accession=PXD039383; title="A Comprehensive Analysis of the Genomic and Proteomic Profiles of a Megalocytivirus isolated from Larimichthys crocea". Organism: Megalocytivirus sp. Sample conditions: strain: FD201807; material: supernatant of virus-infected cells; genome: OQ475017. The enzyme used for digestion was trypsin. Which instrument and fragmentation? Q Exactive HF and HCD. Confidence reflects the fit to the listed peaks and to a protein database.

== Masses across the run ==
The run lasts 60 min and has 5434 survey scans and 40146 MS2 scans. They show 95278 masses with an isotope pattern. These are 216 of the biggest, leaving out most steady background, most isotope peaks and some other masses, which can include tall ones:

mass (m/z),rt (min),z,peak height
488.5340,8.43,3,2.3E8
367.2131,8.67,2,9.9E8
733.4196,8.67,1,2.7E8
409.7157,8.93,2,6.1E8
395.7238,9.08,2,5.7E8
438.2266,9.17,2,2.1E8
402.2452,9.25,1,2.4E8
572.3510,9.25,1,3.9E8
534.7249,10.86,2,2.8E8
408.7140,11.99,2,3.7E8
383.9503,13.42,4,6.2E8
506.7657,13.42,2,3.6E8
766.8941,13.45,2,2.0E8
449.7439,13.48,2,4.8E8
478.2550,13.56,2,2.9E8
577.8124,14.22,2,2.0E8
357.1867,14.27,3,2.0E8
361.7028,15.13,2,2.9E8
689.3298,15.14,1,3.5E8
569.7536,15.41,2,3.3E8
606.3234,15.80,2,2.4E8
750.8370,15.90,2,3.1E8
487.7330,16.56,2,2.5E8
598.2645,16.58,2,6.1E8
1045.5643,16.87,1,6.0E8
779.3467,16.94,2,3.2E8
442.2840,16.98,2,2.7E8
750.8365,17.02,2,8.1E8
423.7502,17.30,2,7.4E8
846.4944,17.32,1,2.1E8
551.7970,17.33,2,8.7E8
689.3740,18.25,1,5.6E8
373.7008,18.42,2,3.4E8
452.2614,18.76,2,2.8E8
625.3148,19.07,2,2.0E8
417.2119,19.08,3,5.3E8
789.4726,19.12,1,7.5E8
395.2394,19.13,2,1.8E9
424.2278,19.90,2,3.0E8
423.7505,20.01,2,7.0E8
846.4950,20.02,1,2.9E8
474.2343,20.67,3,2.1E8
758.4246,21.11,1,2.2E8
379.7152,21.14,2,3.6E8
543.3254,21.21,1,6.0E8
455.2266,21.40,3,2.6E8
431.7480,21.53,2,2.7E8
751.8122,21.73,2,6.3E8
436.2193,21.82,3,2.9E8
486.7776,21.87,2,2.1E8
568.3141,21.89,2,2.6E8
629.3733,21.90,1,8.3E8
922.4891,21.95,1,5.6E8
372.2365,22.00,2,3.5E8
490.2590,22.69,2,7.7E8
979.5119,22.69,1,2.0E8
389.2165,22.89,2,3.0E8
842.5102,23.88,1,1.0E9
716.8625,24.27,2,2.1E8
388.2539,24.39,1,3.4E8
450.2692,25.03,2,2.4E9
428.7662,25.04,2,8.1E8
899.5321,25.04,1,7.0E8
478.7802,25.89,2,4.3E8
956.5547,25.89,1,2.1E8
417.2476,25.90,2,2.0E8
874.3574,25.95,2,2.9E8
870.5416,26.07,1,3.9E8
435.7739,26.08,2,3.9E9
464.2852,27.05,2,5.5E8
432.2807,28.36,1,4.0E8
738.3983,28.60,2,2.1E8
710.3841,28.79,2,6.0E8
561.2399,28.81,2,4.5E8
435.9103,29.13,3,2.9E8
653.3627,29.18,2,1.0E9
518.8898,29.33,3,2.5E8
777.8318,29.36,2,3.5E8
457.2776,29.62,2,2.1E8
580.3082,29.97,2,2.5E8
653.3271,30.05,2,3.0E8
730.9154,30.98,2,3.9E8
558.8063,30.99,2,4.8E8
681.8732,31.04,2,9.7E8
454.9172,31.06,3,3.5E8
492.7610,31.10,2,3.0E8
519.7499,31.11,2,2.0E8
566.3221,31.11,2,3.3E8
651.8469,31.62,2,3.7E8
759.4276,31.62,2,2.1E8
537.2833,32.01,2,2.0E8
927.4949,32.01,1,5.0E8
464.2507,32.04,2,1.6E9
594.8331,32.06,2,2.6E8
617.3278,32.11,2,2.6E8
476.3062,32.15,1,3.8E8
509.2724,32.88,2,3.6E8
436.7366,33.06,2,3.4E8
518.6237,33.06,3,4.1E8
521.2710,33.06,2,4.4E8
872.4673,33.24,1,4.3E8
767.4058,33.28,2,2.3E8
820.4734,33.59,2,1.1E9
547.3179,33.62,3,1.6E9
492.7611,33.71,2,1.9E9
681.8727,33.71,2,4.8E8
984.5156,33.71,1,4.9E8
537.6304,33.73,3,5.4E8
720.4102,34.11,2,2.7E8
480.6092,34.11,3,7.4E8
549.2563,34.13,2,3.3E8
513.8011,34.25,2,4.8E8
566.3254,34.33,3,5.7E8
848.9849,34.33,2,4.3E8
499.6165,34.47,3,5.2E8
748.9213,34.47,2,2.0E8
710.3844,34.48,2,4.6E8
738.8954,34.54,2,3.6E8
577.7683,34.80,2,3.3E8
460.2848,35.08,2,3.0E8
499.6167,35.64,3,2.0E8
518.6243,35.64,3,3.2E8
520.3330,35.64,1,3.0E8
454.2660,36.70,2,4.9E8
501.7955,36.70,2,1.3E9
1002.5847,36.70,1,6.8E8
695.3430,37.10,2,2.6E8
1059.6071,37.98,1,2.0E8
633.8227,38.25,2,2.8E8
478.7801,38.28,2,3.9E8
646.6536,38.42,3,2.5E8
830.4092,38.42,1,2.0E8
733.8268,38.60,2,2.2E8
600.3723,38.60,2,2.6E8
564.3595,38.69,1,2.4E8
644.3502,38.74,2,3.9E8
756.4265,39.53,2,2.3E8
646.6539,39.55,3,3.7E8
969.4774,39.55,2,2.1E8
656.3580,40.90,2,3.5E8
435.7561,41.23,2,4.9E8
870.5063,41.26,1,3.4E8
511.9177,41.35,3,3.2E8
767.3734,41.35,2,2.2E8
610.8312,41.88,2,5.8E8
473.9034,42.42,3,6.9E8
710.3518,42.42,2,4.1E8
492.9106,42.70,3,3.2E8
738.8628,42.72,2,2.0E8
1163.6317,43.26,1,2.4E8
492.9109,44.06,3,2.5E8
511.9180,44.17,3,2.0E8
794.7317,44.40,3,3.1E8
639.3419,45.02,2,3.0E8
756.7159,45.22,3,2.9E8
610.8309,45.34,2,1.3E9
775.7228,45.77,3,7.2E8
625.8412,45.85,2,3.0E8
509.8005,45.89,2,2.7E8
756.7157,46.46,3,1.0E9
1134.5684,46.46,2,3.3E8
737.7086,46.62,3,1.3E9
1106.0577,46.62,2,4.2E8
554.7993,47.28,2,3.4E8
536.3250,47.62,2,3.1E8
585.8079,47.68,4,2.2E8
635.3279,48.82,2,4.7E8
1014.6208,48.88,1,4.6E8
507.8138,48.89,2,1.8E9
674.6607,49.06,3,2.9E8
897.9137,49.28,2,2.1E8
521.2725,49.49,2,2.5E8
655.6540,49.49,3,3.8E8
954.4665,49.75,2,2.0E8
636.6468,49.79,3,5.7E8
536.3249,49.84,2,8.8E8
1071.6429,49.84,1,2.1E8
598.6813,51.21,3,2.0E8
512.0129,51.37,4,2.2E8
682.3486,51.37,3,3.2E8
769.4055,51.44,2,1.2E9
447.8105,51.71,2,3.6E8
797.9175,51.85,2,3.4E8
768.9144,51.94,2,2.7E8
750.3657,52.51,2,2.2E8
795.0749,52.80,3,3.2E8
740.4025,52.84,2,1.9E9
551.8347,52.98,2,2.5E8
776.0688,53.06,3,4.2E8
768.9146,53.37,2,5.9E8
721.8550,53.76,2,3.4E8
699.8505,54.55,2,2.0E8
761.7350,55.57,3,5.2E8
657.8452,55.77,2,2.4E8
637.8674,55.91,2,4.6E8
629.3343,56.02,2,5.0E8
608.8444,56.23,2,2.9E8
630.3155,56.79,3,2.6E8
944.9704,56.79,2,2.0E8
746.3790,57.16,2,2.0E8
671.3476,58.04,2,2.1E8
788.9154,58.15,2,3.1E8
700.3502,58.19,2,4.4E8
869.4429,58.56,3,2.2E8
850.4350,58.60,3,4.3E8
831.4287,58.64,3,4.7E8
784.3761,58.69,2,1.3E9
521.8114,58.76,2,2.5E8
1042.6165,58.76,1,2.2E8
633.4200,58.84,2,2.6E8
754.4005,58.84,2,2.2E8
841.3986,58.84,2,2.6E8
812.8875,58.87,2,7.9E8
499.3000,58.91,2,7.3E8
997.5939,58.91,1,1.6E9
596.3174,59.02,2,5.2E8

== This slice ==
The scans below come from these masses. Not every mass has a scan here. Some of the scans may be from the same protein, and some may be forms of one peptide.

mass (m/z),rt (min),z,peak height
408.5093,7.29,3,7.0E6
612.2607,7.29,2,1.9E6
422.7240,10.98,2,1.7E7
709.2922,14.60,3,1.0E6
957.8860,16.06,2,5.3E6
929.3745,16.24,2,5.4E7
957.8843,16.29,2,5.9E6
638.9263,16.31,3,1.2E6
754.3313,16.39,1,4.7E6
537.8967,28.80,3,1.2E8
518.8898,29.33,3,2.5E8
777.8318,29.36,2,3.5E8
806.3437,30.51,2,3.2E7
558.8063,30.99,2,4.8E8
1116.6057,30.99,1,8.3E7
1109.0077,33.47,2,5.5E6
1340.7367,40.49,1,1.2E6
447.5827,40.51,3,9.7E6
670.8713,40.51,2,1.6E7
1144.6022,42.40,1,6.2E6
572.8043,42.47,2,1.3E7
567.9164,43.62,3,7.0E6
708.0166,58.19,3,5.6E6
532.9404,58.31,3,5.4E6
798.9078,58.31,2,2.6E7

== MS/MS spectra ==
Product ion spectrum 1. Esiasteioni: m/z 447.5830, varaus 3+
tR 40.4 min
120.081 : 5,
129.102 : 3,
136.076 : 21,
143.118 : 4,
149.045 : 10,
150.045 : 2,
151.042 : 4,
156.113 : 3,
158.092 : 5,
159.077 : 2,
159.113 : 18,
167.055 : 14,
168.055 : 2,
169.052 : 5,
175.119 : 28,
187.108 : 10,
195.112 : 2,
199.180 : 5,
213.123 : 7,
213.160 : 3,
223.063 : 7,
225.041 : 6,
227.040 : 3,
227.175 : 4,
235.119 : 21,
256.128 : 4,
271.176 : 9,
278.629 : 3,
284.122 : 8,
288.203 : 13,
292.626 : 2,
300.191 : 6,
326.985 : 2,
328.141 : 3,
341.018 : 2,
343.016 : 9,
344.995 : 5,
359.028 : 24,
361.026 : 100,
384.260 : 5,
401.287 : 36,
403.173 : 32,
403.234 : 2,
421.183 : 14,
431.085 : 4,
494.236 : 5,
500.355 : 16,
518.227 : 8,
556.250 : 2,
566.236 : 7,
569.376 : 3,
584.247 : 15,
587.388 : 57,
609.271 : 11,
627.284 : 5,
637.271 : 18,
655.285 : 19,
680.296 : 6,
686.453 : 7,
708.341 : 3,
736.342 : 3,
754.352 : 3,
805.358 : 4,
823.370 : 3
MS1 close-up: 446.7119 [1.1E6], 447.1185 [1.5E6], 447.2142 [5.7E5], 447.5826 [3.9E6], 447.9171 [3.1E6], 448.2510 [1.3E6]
Ions assigned: 136.076 Y immonium | 158.092 y1-NH3+ | 159.113 int(VS-CO) | 175.119 y1+ | 187.108 int(VS) | 199.180 int(LL-CO) | 213.160 int(VL) | 227.175 int(LL) | 235.119 b2+ | 256.128 int(PE(cam)-CO) | 271.176 y2-NH3+ | 284.122 int(PE(cam)) | 288.203 y2+ | 292.626 b4++ | 300.191 int(SVL) | 384.260 y3-NH3+ | 401.287 y3+ | 403.173 b3-H2O+ | 421.183 b3+ | 500.355 y4+ | 518.227 int(PE(cam)YA) | 556.250 a4+ | 566.236 b4-H2O+ | 569.376 y5-H2O+ | 584.247 b4+ | 587.388 y5+ | 637.271 b5-H2O+ | 655.285 b5+ | 686.453 y6+ | 736.342 b6-H2O+ | 754.352 b6+ | 823.370 b7-H2O+
Proposed peptides: {"HPE(cam)YAVSVLLR": 0.65, "(cam)-HPEYAVSVLLR": 0.05}
The site of the modification is ambiguous.

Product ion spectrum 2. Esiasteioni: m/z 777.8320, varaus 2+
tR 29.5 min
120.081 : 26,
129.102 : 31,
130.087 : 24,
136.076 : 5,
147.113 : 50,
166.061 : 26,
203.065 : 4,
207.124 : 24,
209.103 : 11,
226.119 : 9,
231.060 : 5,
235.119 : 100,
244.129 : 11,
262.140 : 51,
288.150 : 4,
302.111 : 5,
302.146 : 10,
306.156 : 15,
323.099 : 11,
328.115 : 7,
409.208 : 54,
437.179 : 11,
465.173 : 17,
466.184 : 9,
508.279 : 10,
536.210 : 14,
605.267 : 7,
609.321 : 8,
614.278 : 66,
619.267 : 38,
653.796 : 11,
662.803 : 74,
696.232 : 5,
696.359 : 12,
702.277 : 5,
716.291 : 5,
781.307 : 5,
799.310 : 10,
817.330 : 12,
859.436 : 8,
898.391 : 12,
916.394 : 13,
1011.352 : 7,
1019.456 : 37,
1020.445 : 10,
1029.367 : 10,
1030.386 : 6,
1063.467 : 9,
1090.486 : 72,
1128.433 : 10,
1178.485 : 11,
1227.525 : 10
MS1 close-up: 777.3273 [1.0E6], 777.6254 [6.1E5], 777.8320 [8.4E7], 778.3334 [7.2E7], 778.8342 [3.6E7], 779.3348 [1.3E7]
Ions assigned: 120.081 F immonium | 129.102 y1-H2O+ | 130.087 y1-NH3+ | 136.076 Y immonium | 147.113 y1+ | 203.065 a2+ | 207.124 int(PH-CO) | 209.103 int(HA) | 231.060 b2+ | 235.119 int(PH) | 244.129 y2-H2O+ | 262.140 y2+ | 306.156 int(PHA) | 328.115 b3+ | 409.208 y3+ | 437.179 a4+ | 465.173 b4+ | 466.184 int(PHAC(cam)) | 508.279 y4+ | 536.210 b5+ | 605.267 y10-H2O++ | 609.321 y5+ | 614.278 y10++ | 653.796 y11-H2O++ | 662.803 y11++ | 696.232 b6+ | 696.359 y6+ | 859.436 y7+ | 1019.456 y8+ | 1029.367 b9-H2O+ | 1090.486 y9+ | 1128.433 b10-H2O+ | 1227.525 y10+
Proposed peptides: {"DDPHAC(cam)YSTVFDK": 0.99}

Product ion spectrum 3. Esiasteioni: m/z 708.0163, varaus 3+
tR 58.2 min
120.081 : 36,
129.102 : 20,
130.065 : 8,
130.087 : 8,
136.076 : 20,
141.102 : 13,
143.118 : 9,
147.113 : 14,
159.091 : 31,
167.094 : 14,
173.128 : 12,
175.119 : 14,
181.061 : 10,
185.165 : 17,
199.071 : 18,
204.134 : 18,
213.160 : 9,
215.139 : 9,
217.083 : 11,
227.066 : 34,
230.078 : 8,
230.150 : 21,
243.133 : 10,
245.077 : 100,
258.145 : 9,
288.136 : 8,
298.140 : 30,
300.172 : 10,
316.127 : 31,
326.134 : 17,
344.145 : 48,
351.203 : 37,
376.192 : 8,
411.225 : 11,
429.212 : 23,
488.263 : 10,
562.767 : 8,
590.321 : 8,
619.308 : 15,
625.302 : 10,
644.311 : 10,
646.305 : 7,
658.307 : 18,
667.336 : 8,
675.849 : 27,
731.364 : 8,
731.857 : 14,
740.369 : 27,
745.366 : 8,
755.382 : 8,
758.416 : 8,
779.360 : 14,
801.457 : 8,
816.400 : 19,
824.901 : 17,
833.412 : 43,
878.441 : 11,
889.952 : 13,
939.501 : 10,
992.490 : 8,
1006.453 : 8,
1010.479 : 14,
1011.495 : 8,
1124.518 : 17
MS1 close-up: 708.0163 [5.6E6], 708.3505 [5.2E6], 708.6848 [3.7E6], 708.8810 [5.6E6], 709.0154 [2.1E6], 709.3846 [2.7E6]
Ions assigned: 120.081 F immonium | 129.102 y1-H2O+ | 130.087 y1-NH3+ | 147.113 y1+ | 159.091 W immonium | 185.165 int(VI-CO) | 204.134 y2+ | 213.160 int(VI) | 215.139 int(EL-CO) | 217.083 a2+ | 227.066 b2-H2O+ | 243.133 int(EL) | 245.077 b2+ | 288.136 int(WE-CO) | 300.172 int(IW) | 316.127 int(WE) | 326.134 b3-H2O+ | 344.145 b3+ | 351.203 y3+ | 429.212 int(IWE) | 488.263 y4+ | 562.767 y9++ | 619.308 y10++ | 625.302 b5-H2O+ | 667.336 y11-NH3++ | 675.849 y11++ | 731.364 y12-H2O++ | 731.857 y12-NH3++ | 740.369 y12++ | 745.366 y6+ | 816.400 y7+ | 824.901 y13-NH3++ | 833.412 y13++ | 889.952 y14++ | 1010.479 y8+ | 1124.518 y9+
Proposed peptides: {"EDVIWELLNH(cam)AQEHFGK": 0.90}

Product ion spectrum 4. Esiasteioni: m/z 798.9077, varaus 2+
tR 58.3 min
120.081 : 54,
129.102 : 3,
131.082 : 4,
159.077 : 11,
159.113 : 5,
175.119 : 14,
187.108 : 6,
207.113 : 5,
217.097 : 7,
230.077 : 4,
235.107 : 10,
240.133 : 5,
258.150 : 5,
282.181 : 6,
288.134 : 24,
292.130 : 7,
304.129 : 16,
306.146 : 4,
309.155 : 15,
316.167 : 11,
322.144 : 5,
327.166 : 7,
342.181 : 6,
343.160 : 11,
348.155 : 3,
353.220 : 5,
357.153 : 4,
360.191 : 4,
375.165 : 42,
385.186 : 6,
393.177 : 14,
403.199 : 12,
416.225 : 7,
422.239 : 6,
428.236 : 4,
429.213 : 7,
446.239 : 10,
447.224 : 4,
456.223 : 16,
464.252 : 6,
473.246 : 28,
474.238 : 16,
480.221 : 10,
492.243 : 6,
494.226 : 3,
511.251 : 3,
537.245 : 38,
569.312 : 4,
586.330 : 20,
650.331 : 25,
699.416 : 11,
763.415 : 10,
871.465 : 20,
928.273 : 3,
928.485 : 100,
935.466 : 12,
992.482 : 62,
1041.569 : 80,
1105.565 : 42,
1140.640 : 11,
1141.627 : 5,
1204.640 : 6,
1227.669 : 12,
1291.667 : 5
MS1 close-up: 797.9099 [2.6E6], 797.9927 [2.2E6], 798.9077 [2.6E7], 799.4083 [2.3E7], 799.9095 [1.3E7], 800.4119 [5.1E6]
Ions assigned: 120.081 F immonium | 131.082 a2+ | 159.077 b2+ | 159.113 int(SV-CO) | 175.119 y1+ | 187.108 int(SV) | 207.113 int(SF-CO) | 217.097 int(SF-H2O) | 230.077 int(GD(cam)) | 235.107 int(SF) | 288.134 b3-H2O+ | 306.146 b3+ | 343.160 int(LGD(cam)) | 375.165 b4-H2O+ | 393.177 b4+ | 416.225 y4-CH4SO+ | 464.252 a5+ | 473.246 y5-CH4SO+ | 474.238 b5-H2O+ | 480.221 y4+ | 492.243 b5+ | 537.245 y5+ | 586.330 y6-CH4SO+ | 650.331 y6+ | 699.416 y7-CH4SO+ | 763.415 y7+ | 871.465 y8-CH4SO+ | 928.485 y9-CH4SO+ | 935.466 y8+ | 992.482 y9+ | 1041.569 y10-CH4SO+ | 1105.565 y10+ | 1140.640 y11-CH4SO+ | 1227.669 y12-CH4SO+ | 1291.667 y12+
Proposed peptides: {"ASFSVLGD(cam)ILGSAM(ox)R": 0.90}

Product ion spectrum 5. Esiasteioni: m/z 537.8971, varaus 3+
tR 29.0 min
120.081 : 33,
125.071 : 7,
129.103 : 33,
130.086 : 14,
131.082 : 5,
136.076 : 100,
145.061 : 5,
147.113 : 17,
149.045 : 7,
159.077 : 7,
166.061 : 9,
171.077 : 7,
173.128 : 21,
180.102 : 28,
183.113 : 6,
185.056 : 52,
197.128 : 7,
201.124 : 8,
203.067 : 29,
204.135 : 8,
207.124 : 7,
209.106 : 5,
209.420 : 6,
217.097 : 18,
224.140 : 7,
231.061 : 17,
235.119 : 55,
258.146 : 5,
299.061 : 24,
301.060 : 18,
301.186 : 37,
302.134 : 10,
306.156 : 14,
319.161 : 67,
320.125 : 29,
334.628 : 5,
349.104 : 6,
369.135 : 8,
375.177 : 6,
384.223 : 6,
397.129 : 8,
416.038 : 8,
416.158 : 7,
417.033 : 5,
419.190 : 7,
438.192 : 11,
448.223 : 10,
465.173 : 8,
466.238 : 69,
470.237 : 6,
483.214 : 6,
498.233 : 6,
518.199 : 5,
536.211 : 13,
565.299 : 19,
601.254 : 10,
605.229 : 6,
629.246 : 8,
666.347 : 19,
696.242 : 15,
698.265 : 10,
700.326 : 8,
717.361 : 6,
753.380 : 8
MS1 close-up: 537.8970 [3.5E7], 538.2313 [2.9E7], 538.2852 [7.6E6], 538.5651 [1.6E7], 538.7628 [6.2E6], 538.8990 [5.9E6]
Compared with scan 2, the neutral mass is about 57.02 Da heavier. Shared peaks include scan 2's b2+, b4+, b5+, b6+ and y1+. Moved by the same mass: scan 2's y2+ to 319.161, y4+ to 565.299, y5+ to 666.347, y6+ to 753.380.
Ions assigned: 120.081 F immonium | 129.103 y1-H2O+ | 130.086 y1-NH3+ | 136.076 Y immonium | 147.113 y1+ | 173.128 int(TV-CO) | 183.113 int(TV-H2O) | 201.124 int(TV) | 203.067 a2+ | 207.124 int(PH-CO) | 209.106 int(HA) | 231.061 b2+ | 235.119 int(PH) | 302.134 y2-NH3+ | 306.156 int(PHA) | 319.161 y2+ | 320.125 int(FD(cam)) | 369.135 int(HAC(cam)) | 419.190 int(VFD(cam)) | 448.223 y3-H2O+ | 465.173 b4+ | 518.199 b5-H2O+ | 536.211 b5+ | 565.299 y4+ | 666.347 y5+ | 696.242 b6+ | 753.380 y6+
Proposed peptides: {"DDPHAC(cam)YSTVFD(cam)K": 0.75}

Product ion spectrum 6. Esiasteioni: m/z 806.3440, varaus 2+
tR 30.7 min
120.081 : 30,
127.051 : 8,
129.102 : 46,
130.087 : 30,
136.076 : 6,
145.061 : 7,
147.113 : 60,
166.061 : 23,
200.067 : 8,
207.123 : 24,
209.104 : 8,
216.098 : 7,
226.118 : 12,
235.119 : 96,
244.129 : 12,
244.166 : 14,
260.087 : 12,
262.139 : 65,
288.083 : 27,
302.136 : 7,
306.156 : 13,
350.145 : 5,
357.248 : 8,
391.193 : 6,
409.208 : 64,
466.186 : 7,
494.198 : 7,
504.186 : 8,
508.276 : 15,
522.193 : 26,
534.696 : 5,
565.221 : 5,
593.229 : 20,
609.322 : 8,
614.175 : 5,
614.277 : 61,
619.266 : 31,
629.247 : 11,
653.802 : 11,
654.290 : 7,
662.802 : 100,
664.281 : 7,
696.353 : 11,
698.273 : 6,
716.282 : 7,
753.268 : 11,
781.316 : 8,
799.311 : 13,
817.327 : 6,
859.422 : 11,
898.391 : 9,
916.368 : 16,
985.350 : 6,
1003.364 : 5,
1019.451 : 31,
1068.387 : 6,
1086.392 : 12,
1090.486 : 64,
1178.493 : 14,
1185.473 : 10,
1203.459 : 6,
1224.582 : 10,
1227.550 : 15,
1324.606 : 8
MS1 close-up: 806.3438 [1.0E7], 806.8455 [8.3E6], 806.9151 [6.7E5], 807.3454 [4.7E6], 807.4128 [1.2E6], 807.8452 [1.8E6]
Ions assigned: 120.081 F immonium | 129.102 y1-H2O+ | 130.087 y1-NH3+ | 136.076 Y immonium | 147.113 y1+ | 207.123 int(PH-CO) | 209.104 int(HA) | 235.119 int(PH) | 244.129 y2-H2O+ | 260.087 a2+ | 262.139 y2+ | 288.083 b2+ | 306.156 int(PHA) | 391.193 y3-H2O+ | 409.208 y3+ | 466.186 int(PHAC(cam)) | 494.198 a4+ | 504.186 b4-H2O+ | 508.276 y4+ | 522.193 b4+ | 593.229 b5+ | 609.322 y5+ | 614.277 y10++ | 629.247 int(PHAC(cam)Y) | 653.802 y11-H2O++ | 654.290 y11-NH3++ | 662.802 y11++ | 696.353 y6+ | 716.282 int(PHAC(cam)YS) | 753.268 b6+ | 859.422 y7+ | 985.350 b8-H2O+ | 1003.364 b8+ | 1019.451 y8+ | 1086.392 b9-H2O+ | 1090.486 y9+ | 1185.473 b10-H2O+ | 1203.459 b10+ | 1227.550 y10+ | 1324.606 y11+
Proposed peptides: {"DD(cam)PHAC(cam)YSTVFDK": 0.35, "D(cam)DPHAC(cam)YSTVFDK": 0.25, "(cam)-DDPHAC(cam)YSTVFDK": 0.15}
The site of the modification is ambiguous.

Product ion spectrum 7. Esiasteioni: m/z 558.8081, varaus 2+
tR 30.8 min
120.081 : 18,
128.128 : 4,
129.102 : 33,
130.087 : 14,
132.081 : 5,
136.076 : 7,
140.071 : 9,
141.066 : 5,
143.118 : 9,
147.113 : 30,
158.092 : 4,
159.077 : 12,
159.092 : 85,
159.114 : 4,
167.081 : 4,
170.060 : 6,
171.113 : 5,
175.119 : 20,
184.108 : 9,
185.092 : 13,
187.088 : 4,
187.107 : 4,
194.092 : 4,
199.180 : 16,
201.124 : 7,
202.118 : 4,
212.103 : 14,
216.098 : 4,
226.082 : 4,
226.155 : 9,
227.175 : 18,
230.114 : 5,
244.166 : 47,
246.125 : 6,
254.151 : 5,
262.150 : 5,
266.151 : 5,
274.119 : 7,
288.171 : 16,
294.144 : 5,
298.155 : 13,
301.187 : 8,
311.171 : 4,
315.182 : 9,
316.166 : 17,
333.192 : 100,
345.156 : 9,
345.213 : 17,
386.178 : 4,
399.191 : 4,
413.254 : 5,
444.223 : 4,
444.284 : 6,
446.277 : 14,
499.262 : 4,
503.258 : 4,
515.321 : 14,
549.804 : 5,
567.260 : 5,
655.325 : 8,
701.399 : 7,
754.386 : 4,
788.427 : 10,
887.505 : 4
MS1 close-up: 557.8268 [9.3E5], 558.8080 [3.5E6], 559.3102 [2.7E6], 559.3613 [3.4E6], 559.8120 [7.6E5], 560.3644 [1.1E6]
Ions assigned: 129.102 y1-H2O+ | 130.087 y1-NH3+ | 147.113 y1+ | 159.092 W immonium | 202.118 a2+ | 212.103 b2-H2O+ | 226.155 y2-H2O+ | 230.114 b2+ | 244.166 y2+ | 301.187 a3+ | 311.171 b3-H2O+ | 345.156 int(SWA) | 345.213 y3+ | 399.191 b4-NH3+ | 444.223 int(VSWA) | 444.284 y4+ | 515.321 y5+ | 549.804 prec-H2O++ | 655.325 b6-H2O+ | 701.399 y6+ | 754.386 b7-H2O+ | 788.427 y7+ | 887.505 y8+
Proposed peptides: {"QTVSWAVTPK": 0.99}

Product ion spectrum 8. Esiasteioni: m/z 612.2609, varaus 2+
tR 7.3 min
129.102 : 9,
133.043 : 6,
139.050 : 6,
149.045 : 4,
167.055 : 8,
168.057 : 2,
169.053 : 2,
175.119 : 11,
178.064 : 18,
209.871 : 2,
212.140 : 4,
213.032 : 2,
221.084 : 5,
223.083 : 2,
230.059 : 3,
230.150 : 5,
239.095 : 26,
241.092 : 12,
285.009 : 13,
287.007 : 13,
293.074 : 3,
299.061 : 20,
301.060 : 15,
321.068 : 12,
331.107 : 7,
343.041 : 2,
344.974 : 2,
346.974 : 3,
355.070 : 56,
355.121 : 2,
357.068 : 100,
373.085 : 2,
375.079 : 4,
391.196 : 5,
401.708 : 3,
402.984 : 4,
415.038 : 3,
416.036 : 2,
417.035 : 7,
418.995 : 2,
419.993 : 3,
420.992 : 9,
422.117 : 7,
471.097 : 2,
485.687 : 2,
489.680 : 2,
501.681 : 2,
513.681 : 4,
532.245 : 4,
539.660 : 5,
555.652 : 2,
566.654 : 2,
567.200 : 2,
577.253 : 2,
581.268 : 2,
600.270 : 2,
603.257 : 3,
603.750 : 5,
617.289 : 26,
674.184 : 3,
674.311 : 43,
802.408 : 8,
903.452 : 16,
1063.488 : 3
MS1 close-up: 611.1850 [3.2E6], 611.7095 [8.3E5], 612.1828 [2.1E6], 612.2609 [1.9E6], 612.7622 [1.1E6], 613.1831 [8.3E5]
Ions assigned: 133.043 a1+ | 175.119 y1+ | 293.074 a2+ | 321.068 b2+ | 391.196 y3+ | 401.708 y6++ | 422.117 b3+ | 532.245 y8++ | 577.253 y4+ | 603.257 prec-H2O++ | 603.750 prec-NH3++ | 674.311 y5+ | 802.408 y6+ | 903.452 y7+ | 1063.488 y8+
Proposed peptides: {"C(cam)C(cam)TKPE(cam)SER": 0.70}

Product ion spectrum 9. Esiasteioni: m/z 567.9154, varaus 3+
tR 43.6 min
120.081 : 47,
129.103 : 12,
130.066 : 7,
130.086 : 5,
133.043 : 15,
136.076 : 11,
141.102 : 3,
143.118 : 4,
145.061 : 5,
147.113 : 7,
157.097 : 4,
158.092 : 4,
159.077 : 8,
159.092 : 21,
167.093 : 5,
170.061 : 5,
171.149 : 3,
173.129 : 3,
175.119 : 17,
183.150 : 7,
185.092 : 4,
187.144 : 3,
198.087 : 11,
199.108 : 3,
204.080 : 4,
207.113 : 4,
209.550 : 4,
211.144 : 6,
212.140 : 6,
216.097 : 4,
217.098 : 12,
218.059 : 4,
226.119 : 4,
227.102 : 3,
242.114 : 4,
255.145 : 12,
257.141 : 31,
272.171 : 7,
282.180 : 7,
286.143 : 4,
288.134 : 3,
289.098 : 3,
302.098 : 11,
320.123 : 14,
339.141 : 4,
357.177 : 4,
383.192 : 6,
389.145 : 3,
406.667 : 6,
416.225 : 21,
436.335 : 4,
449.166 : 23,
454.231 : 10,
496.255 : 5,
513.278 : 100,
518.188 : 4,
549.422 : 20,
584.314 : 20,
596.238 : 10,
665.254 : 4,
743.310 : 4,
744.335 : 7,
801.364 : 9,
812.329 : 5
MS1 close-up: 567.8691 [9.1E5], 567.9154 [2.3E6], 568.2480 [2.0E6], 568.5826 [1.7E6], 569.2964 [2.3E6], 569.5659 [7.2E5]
Ions assigned: 120.081 F immonium | 133.043 C(cam) immonium | 145.061 int(GS) | 157.097 int(SP-CO) | 158.092 y1-NH3+ | 159.077 int(SA) | 175.119 y1+ | 185.092 int(SP) | 198.087 int(SAG-H2O) | 216.097 int(SAG) | 218.059 int(GC(cam)) | 226.119 int(APG) | 242.114 int(PGS) | 255.145 y2-NH3+ | 257.141 y5++ | 272.171 y2+ | 289.098 int(AGC(cam)) | 320.123 b2+ | 416.225 y4+ | 449.166 b3+ | 496.255 y5-NH3+ | 513.278 y5+ | 584.314 y6+ | 596.238 b4+ | 743.310 b5+ | 744.335 y7+ | 801.364 y8+ | 812.329 b6-H2O+
Proposed peptides: {"(cam)-FDEFFSAGC(cam)APGSPR": 0.55, "FD(cam)EFFSAGC(cam)APGSPR": 0.20}
The site of the modification is ambiguous.

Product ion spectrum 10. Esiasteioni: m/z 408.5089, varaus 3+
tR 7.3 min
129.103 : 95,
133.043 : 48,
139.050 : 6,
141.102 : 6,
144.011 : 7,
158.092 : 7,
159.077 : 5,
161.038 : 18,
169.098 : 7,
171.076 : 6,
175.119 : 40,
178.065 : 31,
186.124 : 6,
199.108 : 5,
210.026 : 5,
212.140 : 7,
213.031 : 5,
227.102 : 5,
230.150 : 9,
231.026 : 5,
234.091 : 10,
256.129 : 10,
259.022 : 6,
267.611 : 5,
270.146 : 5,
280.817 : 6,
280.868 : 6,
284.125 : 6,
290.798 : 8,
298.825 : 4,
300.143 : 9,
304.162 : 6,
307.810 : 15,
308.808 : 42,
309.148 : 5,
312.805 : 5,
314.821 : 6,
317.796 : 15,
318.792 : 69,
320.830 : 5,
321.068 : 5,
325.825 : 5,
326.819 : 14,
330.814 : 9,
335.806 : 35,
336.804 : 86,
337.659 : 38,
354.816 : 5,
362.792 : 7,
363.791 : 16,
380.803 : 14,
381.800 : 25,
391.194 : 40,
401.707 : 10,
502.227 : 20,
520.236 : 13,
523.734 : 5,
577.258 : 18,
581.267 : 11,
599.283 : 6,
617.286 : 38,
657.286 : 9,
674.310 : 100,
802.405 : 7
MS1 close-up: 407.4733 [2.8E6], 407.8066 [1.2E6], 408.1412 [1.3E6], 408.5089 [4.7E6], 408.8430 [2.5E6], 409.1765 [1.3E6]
Ions assigned: 133.043 a1+ | 158.092 y1-NH3+ | 175.119 y1+ | 304.162 y2+ | 321.068 b2+ | 337.659 y5++ | 391.194 y3+ | 401.707 y6++ | 523.734 y8-NH3++ | 577.258 y4+ | 657.286 y5-NH3+ | 674.310 y5+ | 802.405 y6+
Proposed peptides: {"C(cam)C(cam)TKPE(cam)SER": 0.35, "C(cam)C(cam)TK(cam)PESER": 0.30}
The site of the modification is ambiguous.

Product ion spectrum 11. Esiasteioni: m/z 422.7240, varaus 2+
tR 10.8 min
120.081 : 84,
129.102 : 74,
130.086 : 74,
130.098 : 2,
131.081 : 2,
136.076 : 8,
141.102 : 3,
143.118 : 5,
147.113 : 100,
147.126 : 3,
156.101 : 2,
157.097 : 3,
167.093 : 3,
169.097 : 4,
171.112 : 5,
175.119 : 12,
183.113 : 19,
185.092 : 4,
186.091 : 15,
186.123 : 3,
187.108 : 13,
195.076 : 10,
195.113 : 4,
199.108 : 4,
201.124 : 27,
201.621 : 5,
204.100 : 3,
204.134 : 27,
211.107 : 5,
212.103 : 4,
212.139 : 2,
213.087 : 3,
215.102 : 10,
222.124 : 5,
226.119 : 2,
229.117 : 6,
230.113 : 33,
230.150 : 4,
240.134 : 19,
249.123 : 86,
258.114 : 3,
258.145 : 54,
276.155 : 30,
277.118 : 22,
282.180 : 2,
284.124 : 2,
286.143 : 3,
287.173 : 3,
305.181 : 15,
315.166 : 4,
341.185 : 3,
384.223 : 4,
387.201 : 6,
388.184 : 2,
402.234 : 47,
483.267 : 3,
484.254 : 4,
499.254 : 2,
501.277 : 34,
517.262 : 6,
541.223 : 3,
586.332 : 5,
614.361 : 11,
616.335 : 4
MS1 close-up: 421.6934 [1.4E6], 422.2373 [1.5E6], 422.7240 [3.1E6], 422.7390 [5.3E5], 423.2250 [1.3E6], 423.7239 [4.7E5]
Ions assigned: none
Proposed peptides: unidentified

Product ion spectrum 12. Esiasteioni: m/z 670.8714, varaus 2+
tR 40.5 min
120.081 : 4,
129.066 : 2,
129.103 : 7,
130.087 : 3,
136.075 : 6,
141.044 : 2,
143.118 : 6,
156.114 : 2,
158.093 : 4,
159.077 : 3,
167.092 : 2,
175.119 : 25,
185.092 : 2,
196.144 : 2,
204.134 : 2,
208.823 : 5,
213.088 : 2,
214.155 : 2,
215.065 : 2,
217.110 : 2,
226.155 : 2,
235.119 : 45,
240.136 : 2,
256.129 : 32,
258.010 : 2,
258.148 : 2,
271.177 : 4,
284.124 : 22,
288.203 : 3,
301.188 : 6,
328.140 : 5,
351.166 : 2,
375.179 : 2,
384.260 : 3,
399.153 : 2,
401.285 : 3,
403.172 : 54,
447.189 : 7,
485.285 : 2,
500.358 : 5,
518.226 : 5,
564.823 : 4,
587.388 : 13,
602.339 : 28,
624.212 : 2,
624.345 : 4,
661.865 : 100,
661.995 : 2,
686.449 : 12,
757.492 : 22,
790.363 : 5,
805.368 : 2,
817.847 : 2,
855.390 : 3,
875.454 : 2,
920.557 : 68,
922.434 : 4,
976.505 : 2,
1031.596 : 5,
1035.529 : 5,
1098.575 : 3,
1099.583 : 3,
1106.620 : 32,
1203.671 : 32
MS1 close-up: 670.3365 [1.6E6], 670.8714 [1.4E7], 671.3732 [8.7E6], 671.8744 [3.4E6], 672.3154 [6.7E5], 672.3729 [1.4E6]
Ions assigned: 136.075 Y immonium | 158.093 y1-NH3+ | 175.119 y1+ | 217.110 b2-H2O+ | 235.119 b2+ | 256.129 int(PE(cam)-CO) | 271.177 y2-NH3+ | 284.124 int(PE(cam)) | 288.203 y2+ | 384.260 y3-NH3+ | 401.285 y3+ | 403.172 b3-H2O+ | 447.189 int(PE(cam)Y) | 500.358 y4+ | 518.226 int(PE(cam)YA) | 587.388 y5+ | 602.339 y10++ | 661.865 prec-H2O++ | 686.449 y6+ | 757.492 y7+ | 920.557 y8+ | 922.434 b8-H2O+ | 1035.529 b9-H2O+ | 1106.620 y9+ | 1203.671 y10+
Proposed peptides: {"HPE(cam)YAVSVLLR": 0.90}

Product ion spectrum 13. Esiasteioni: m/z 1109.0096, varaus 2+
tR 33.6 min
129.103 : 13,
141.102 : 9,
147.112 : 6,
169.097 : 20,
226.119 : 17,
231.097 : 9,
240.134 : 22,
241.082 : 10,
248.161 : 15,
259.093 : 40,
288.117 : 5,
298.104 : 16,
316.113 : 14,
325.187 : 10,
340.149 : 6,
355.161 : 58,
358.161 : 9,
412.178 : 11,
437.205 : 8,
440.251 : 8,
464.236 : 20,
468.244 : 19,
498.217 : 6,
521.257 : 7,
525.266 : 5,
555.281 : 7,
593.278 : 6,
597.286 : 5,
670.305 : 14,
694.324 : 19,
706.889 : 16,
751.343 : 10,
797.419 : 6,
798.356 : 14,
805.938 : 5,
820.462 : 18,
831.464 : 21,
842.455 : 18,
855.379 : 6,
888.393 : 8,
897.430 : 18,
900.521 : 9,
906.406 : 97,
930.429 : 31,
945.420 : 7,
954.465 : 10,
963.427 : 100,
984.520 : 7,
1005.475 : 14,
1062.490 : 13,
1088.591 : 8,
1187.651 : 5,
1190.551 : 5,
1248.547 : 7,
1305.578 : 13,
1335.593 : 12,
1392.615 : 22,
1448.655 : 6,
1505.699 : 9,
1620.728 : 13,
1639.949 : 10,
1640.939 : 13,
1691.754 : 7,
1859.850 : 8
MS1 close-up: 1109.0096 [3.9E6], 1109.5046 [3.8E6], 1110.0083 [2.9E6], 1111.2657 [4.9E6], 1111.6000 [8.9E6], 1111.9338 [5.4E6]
Ions assigned: 129.103 y1-H2O+ | 147.112 y1+ | 231.097 a2+ | 240.134 int(PAA) | 241.082 b2-H2O+ | 248.161 y2+ | 259.093 b2+ | 325.187 int(QVP) | 340.149 b3-H2O+ | 355.161 int(PAAD) | 358.161 b3+ | 437.205 b4-H2O+ | 464.236 y4+ | 468.244 int(PAADL) | 555.281 int(PAADLS) | 593.278 y5+ | 597.286 b6+ | 694.324 y6+ | 930.429 y17++ | 945.420 y8-H2O+ | 963.427 y8+ | 1062.490 y9+ | 1190.551 y10+ | 1305.578 y11+ | 1392.615 y12+ | 1505.699 y13+ | 1620.728 y14+ | 1691.754 y15+ | 1859.850 y17+
Proposed peptides: {"EEVPAADLSDQVPD(cam)TESETK": 0.55, "EEVPAADLSD(cam)QVPDTESETK": 0.10}
The site of the modification is ambiguous.

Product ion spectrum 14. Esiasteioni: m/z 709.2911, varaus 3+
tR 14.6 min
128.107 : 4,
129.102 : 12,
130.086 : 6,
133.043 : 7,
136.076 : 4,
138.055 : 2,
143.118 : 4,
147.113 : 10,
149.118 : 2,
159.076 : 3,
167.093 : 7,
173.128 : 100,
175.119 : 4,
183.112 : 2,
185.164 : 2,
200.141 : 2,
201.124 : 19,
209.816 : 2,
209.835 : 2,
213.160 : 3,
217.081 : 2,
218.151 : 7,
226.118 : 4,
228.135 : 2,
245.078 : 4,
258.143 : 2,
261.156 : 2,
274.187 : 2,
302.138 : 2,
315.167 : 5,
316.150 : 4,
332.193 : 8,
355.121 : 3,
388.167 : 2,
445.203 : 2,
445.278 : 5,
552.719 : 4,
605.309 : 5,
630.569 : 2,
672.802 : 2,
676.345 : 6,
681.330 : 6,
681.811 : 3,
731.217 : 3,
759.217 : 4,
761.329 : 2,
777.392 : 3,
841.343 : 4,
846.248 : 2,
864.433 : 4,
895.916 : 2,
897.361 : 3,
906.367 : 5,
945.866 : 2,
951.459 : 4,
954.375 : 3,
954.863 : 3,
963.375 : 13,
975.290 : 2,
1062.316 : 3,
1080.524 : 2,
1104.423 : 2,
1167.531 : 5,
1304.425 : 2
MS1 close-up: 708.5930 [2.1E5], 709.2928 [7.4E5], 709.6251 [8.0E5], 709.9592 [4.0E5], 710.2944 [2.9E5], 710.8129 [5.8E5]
Ions assigned: 129.102 y1-H2O+ | 130.086 y1-NH3+ | 133.043 C(cam) immonium | 147.113 y1+ | 173.128 a2+ | 183.112 b2-H2O+ | 200.141 y2-H2O+ | 201.124 b2+ | 217.081 int(SE) | 218.151 y2+ | 228.135 int(LN) | 245.078 int(DE) | 315.167 y3-NH3+ | 316.150 b3+ | 332.193 y3+ | 355.121 int(C(cam)H(cam)) | 388.167 int(C(cam)LN) | 445.278 y4+ | 605.309 y5+ | 672.802 y12-NH3++ | 676.345 y6+ | 761.329 y13++ | 777.392 y7+ | 841.343 y14++ | 864.433 y8+ | 945.866 b16-H2O++ | 951.459 y9+ | 954.375 y16-H2O++ | 954.863 b16++ | 963.375 y16++ | 1167.531 y11+
Proposed peptides: {"SLDEC(cam)C(cam)H(cam)SESSTAC(cam)LNAK": 0.85}

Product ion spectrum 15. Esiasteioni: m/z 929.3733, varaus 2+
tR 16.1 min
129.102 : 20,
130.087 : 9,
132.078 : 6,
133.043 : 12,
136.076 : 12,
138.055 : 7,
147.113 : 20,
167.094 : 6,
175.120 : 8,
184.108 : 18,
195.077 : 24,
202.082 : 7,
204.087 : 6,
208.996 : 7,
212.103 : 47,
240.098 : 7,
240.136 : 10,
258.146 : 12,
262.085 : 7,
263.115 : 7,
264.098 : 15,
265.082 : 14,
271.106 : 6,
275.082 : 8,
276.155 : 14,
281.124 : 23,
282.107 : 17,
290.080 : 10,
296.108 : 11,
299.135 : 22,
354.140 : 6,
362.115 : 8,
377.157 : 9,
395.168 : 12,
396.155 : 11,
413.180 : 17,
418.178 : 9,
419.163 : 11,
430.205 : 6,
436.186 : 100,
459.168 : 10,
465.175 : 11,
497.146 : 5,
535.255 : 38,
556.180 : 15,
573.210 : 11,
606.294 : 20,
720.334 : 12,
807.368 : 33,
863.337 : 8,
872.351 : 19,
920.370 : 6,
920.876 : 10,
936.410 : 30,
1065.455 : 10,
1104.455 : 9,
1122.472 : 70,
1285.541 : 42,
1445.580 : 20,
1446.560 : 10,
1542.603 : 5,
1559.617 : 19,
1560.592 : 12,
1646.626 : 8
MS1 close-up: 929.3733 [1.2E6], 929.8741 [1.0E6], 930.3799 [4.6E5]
Ions assigned: 129.102 y1-H2O+ | 130.087 y1-NH3+ | 133.043 C(cam) immonium | 136.076 Y immonium | 147.113 y1+ | 184.108 a2+ | 195.077 b2-NH3+ | 202.082 int(SN) | 212.103 b2+ | 258.146 y2-H2O+ | 262.085 int(C(cam)E-CO) | 275.082 int(NC(cam)) | 276.155 y2+ | 281.124 b3-H2O+ | 282.107 b3-NH3+ | 290.080 int(C(cam)E) | 299.135 b3+ | 362.115 int(SNC(cam)) | 395.168 b4-H2O+ | 396.155 b4-NH3+ | 413.180 b4+ | 418.178 y3-H2O+ | 419.163 y3-NH3+ | 436.186 y3+ | 459.168 int(PSNC(cam)) | 535.255 y4+ | 556.180 b5-NH3+ | 573.210 b5+ | 606.294 y5+ | 720.334 y6+ | 807.368 y7+ | 863.337 y15-H2O++ | 872.351 y15++ | 920.370 prec-H2O++ | 920.876 prec-H2O++ iso1 | 936.410 y8+ | 1065.455 y9+ | 1104.455 y10-H2O+ | 1122.472 y10+ | 1285.541 y11+ | 1445.580 y12+ | 1559.617 y13+ | 1646.626 y14+
Proposed peptides: {"NPSNC(cam)YGEESNAVC(cam)EK": 0.99}

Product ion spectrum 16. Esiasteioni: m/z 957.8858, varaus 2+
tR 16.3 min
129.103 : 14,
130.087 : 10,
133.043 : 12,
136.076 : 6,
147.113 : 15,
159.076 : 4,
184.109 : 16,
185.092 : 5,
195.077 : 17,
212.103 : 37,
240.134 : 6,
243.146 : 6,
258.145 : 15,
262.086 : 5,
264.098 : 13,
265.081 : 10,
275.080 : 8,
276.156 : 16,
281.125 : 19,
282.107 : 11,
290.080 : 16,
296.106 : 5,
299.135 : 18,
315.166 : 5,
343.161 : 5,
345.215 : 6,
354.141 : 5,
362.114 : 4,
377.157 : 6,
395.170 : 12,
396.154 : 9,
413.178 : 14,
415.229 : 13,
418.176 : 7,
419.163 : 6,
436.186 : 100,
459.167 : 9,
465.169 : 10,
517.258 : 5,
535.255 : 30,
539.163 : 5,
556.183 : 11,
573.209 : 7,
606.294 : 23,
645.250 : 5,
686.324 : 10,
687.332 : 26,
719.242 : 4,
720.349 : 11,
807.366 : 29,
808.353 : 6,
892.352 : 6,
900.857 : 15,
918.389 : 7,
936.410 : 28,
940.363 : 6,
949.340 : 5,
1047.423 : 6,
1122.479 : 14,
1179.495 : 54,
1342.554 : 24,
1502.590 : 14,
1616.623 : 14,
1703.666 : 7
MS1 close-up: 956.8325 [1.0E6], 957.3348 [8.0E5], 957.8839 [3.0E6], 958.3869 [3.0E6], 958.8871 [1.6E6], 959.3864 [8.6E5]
Relative to scan 15, the neutral mass is about 57.03 Da heavier. Shared peaks include scan 15's b5+, y1+, y2+, y3+, y4+, y5+, y7+ and y8+. Moved by the same mass: that scan's y9+ to 1122.479, y10+ to 1179.495, y11+ to 1342.554, y12+ to 1502.590, y13+ to 1616.623.
Ions assigned: 129.103 y1-H2O+ | 130.087 y1-NH3+ | 133.043 C(cam) immonium | 136.076 Y immonium | 147.113 y1+ | 184.109 a2+ | 185.092 int(PS) | 195.077 b2-NH3+ | 212.103 b2+ | 258.145 y2-H2O+ | 262.086 int(C(cam)E-CO) | 275.080 int(NC(cam)) | 276.156 y2+ | 281.125 b3-H2O+ | 282.107 b3-NH3+ | 290.080 int(C(cam)E) | 299.135 b3+ | 362.114 int(SNC(cam)) | 395.170 b4-H2O+ | 396.154 b4-NH3+ | 413.178 b4+ | 418.176 y3-H2O+ | 419.163 y3-NH3+ | 436.186 y3+ | 459.167 int(PSNC(cam)) | 535.255 y4+ | 556.183 b5-NH3+ | 573.209 b5+ | 606.294 y5+ | 719.242 b6-NH3+ | 807.366 y7+ | 892.352 y15-NH3++ | 900.857 y15++ | 936.410 y8+ | 1122.479 y9+ | 1179.495 y10+ | 1342.554 y11+ | 1502.590 y12+ | 1616.623 y13+ | 1703.666 y14+
Proposed peptides: {"NPSNC(cam)YGE(cam)ESNAVC(cam)EK": 0.90}

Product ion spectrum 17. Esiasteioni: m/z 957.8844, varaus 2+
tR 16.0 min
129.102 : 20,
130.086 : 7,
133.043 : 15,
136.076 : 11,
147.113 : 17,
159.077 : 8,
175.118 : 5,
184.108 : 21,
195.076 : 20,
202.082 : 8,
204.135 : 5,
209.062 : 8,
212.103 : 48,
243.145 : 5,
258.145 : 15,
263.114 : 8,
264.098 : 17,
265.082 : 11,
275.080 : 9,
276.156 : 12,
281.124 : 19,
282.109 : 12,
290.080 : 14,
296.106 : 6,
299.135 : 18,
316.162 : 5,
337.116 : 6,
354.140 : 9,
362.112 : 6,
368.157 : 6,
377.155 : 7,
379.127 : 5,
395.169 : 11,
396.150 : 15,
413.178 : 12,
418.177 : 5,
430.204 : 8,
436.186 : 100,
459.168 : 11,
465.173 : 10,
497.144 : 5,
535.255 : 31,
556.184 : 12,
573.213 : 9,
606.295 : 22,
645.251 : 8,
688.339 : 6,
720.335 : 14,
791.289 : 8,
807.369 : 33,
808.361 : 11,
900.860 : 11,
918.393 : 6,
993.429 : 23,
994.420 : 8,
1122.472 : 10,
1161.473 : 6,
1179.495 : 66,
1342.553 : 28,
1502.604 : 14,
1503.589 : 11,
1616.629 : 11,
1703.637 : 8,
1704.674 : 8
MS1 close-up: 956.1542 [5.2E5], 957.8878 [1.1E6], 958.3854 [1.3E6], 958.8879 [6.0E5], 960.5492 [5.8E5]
The same precursor as scan 16 and at about the same time. A modification may sit on another residue here, which would move the fragments between the two sites. Shared peaks include that scan's y5+, y7+, y9+, y10+, y11+, y12+, y13+ and y15++.
Ions assigned: 129.102 y1-H2O+ | 130.086 y1-NH3+ | 133.043 C(cam) immonium | 136.076 Y immonium | 147.113 y1+ | 184.108 a2+ | 195.076 b2-NH3+ | 202.082 int(SN) | 212.103 b2+ | 258.145 y2-H2O+ | 275.080 int(NC(cam)) | 276.156 y2+ | 281.124 b3-H2O+ | 282.109 b3-NH3+ | 290.080 int(C(cam)E) | 299.135 b3+ | 362.112 int(SNC(cam)) | 395.169 b4-H2O+ | 396.150 b4-NH3+ | 413.178 b4+ | 418.177 y3-H2O+ | 436.186 y3+ | 459.168 int(PSNC(cam)) | 535.255 y4+ | 556.184 b5-NH3+ | 573.213 b5+ | 606.295 y5+ | 720.335 y6+ | 807.369 y7+ | 900.860 y15++ | 993.429 y8+ | 1122.472 y9+ | 1161.473 y10-H2O+ | 1179.495 y10+ | 1342.553 y11+ | 1502.604 y12+ | 1616.629 y13+
Proposed peptides: {"NPSNC(cam)YGEE(cam)SNAVC(cam)EK": 0.80, "NPSNC(cam)YGE(cam)ESNAVC(cam)EK": 0.10}
The site of the modification is ambiguous.

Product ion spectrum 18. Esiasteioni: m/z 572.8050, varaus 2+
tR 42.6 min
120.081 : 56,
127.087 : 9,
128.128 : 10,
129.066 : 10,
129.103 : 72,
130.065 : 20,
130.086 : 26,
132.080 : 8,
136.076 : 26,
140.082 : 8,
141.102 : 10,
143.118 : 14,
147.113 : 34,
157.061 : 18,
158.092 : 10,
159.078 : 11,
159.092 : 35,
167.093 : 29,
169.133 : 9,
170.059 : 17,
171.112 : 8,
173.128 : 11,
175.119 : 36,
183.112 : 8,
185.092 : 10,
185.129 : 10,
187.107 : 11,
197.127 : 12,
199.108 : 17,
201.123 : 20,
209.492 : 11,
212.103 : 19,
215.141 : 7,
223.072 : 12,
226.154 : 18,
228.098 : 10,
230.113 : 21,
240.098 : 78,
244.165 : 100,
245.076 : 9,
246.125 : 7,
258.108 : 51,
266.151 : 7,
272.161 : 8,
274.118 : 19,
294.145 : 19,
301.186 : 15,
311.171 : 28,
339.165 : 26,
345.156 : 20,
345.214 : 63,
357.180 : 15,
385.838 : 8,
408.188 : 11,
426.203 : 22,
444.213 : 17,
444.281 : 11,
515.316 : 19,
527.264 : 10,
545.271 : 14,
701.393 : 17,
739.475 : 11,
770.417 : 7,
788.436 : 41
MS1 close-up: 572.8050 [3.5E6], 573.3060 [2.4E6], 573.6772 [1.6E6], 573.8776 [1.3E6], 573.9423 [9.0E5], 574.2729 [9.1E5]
Relative to scan 7, this peptide measures about 27.99 Da heavier. Recurring here: that scan's y1+, y2+, y3+, y4+, y5+, y6+ and y7+. Shifted by that mass: that scan's b2+ to 258.108.
Ions assigned: 129.066 a1+ | 129.103 y1-H2O+ | 130.086 y1-NH3+ | 143.118 int(AV-CO) | 147.113 y1+ | 157.061 b1+ | 159.092 W immonium | 171.112 int(AV) | 173.128 int(TV-CO) | 183.112 int(TV-H2O) | 187.107 int(VS) | 199.108 int(TP) | 201.123 int(TV) | 226.154 y2-H2O+ | 230.113 a2+ | 240.098 b2-H2O+ | 244.165 y2+ | 246.125 int(SW-CO) | 258.108 b2+ | 272.161 int(AVT) | 274.118 int(SW) | 339.165 b3-H2O+ | 345.156 int(SWA) | 345.214 y3+ | 357.180 b3+ | 426.203 b4-H2O+ | 444.213 b4+ | 444.281 y4+ | 515.316 y5+ | 701.393 y6+ | 770.417 y7-H2O+ | 788.436 y7+
Proposed peptides: {"(fo)-QTVSWAVTPK": 0.90}

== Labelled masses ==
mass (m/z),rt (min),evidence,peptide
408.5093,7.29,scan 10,C(cam)C(cam)TKPE(cam)SER (only a guess)
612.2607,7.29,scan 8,C(cam)C(cam)TKPE(cam)SER (uncertain)
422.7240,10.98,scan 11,unlabelled
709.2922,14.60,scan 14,SLDEC(cam)C(cam)H(cam)SESSTAC(cam)LNAK
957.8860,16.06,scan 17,NPSNC(cam)YGEE(cam)SNAVC(cam)EK (site uncertain)
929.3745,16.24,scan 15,NPSNC(cam)YGEESNAVC(cam)EK
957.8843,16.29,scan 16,NPSNC(cam)YGE(cam)ESNAVC(cam)EK
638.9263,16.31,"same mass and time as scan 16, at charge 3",NPSNC(cam)YGE(cam)ESNAVC(cam)EK
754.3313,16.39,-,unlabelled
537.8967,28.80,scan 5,DDPHAC(cam)YSTVFD(cam)K (uncertain)
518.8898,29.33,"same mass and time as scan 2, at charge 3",DDPHAC(cam)YSTVFDK
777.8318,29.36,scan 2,DDPHAC(cam)YSTVFDK
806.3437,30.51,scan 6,DD(cam)PHAC(cam)YSTVFDK (only a guess)
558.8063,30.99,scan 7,QTVSWAVTPK
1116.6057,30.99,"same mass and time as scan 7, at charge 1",QTVSWAVTPK
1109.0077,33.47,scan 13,EEVPAADLSDQVPD(cam)TESETK (uncertain)
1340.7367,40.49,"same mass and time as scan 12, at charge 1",HPE(cam)YAVSVLLR
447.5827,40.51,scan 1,HPE(cam)YAVSVLLR (uncertain)
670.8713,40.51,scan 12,HPE(cam)YAVSVLLR
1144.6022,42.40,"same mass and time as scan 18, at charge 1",(fo)-QTVSWAVTPK
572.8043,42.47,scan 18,(fo)-QTVSWAVTPK
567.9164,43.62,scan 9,(cam)-FDEFFSAGC(cam)APGSPR (uncertain)
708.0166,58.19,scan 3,EDVIWELLNH(cam)AQEHFGK
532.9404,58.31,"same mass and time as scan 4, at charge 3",ASFSVLGD(cam)ILGSAM(ox)R
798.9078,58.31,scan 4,ASFSVLGD(cam)ILGSAM(ox)R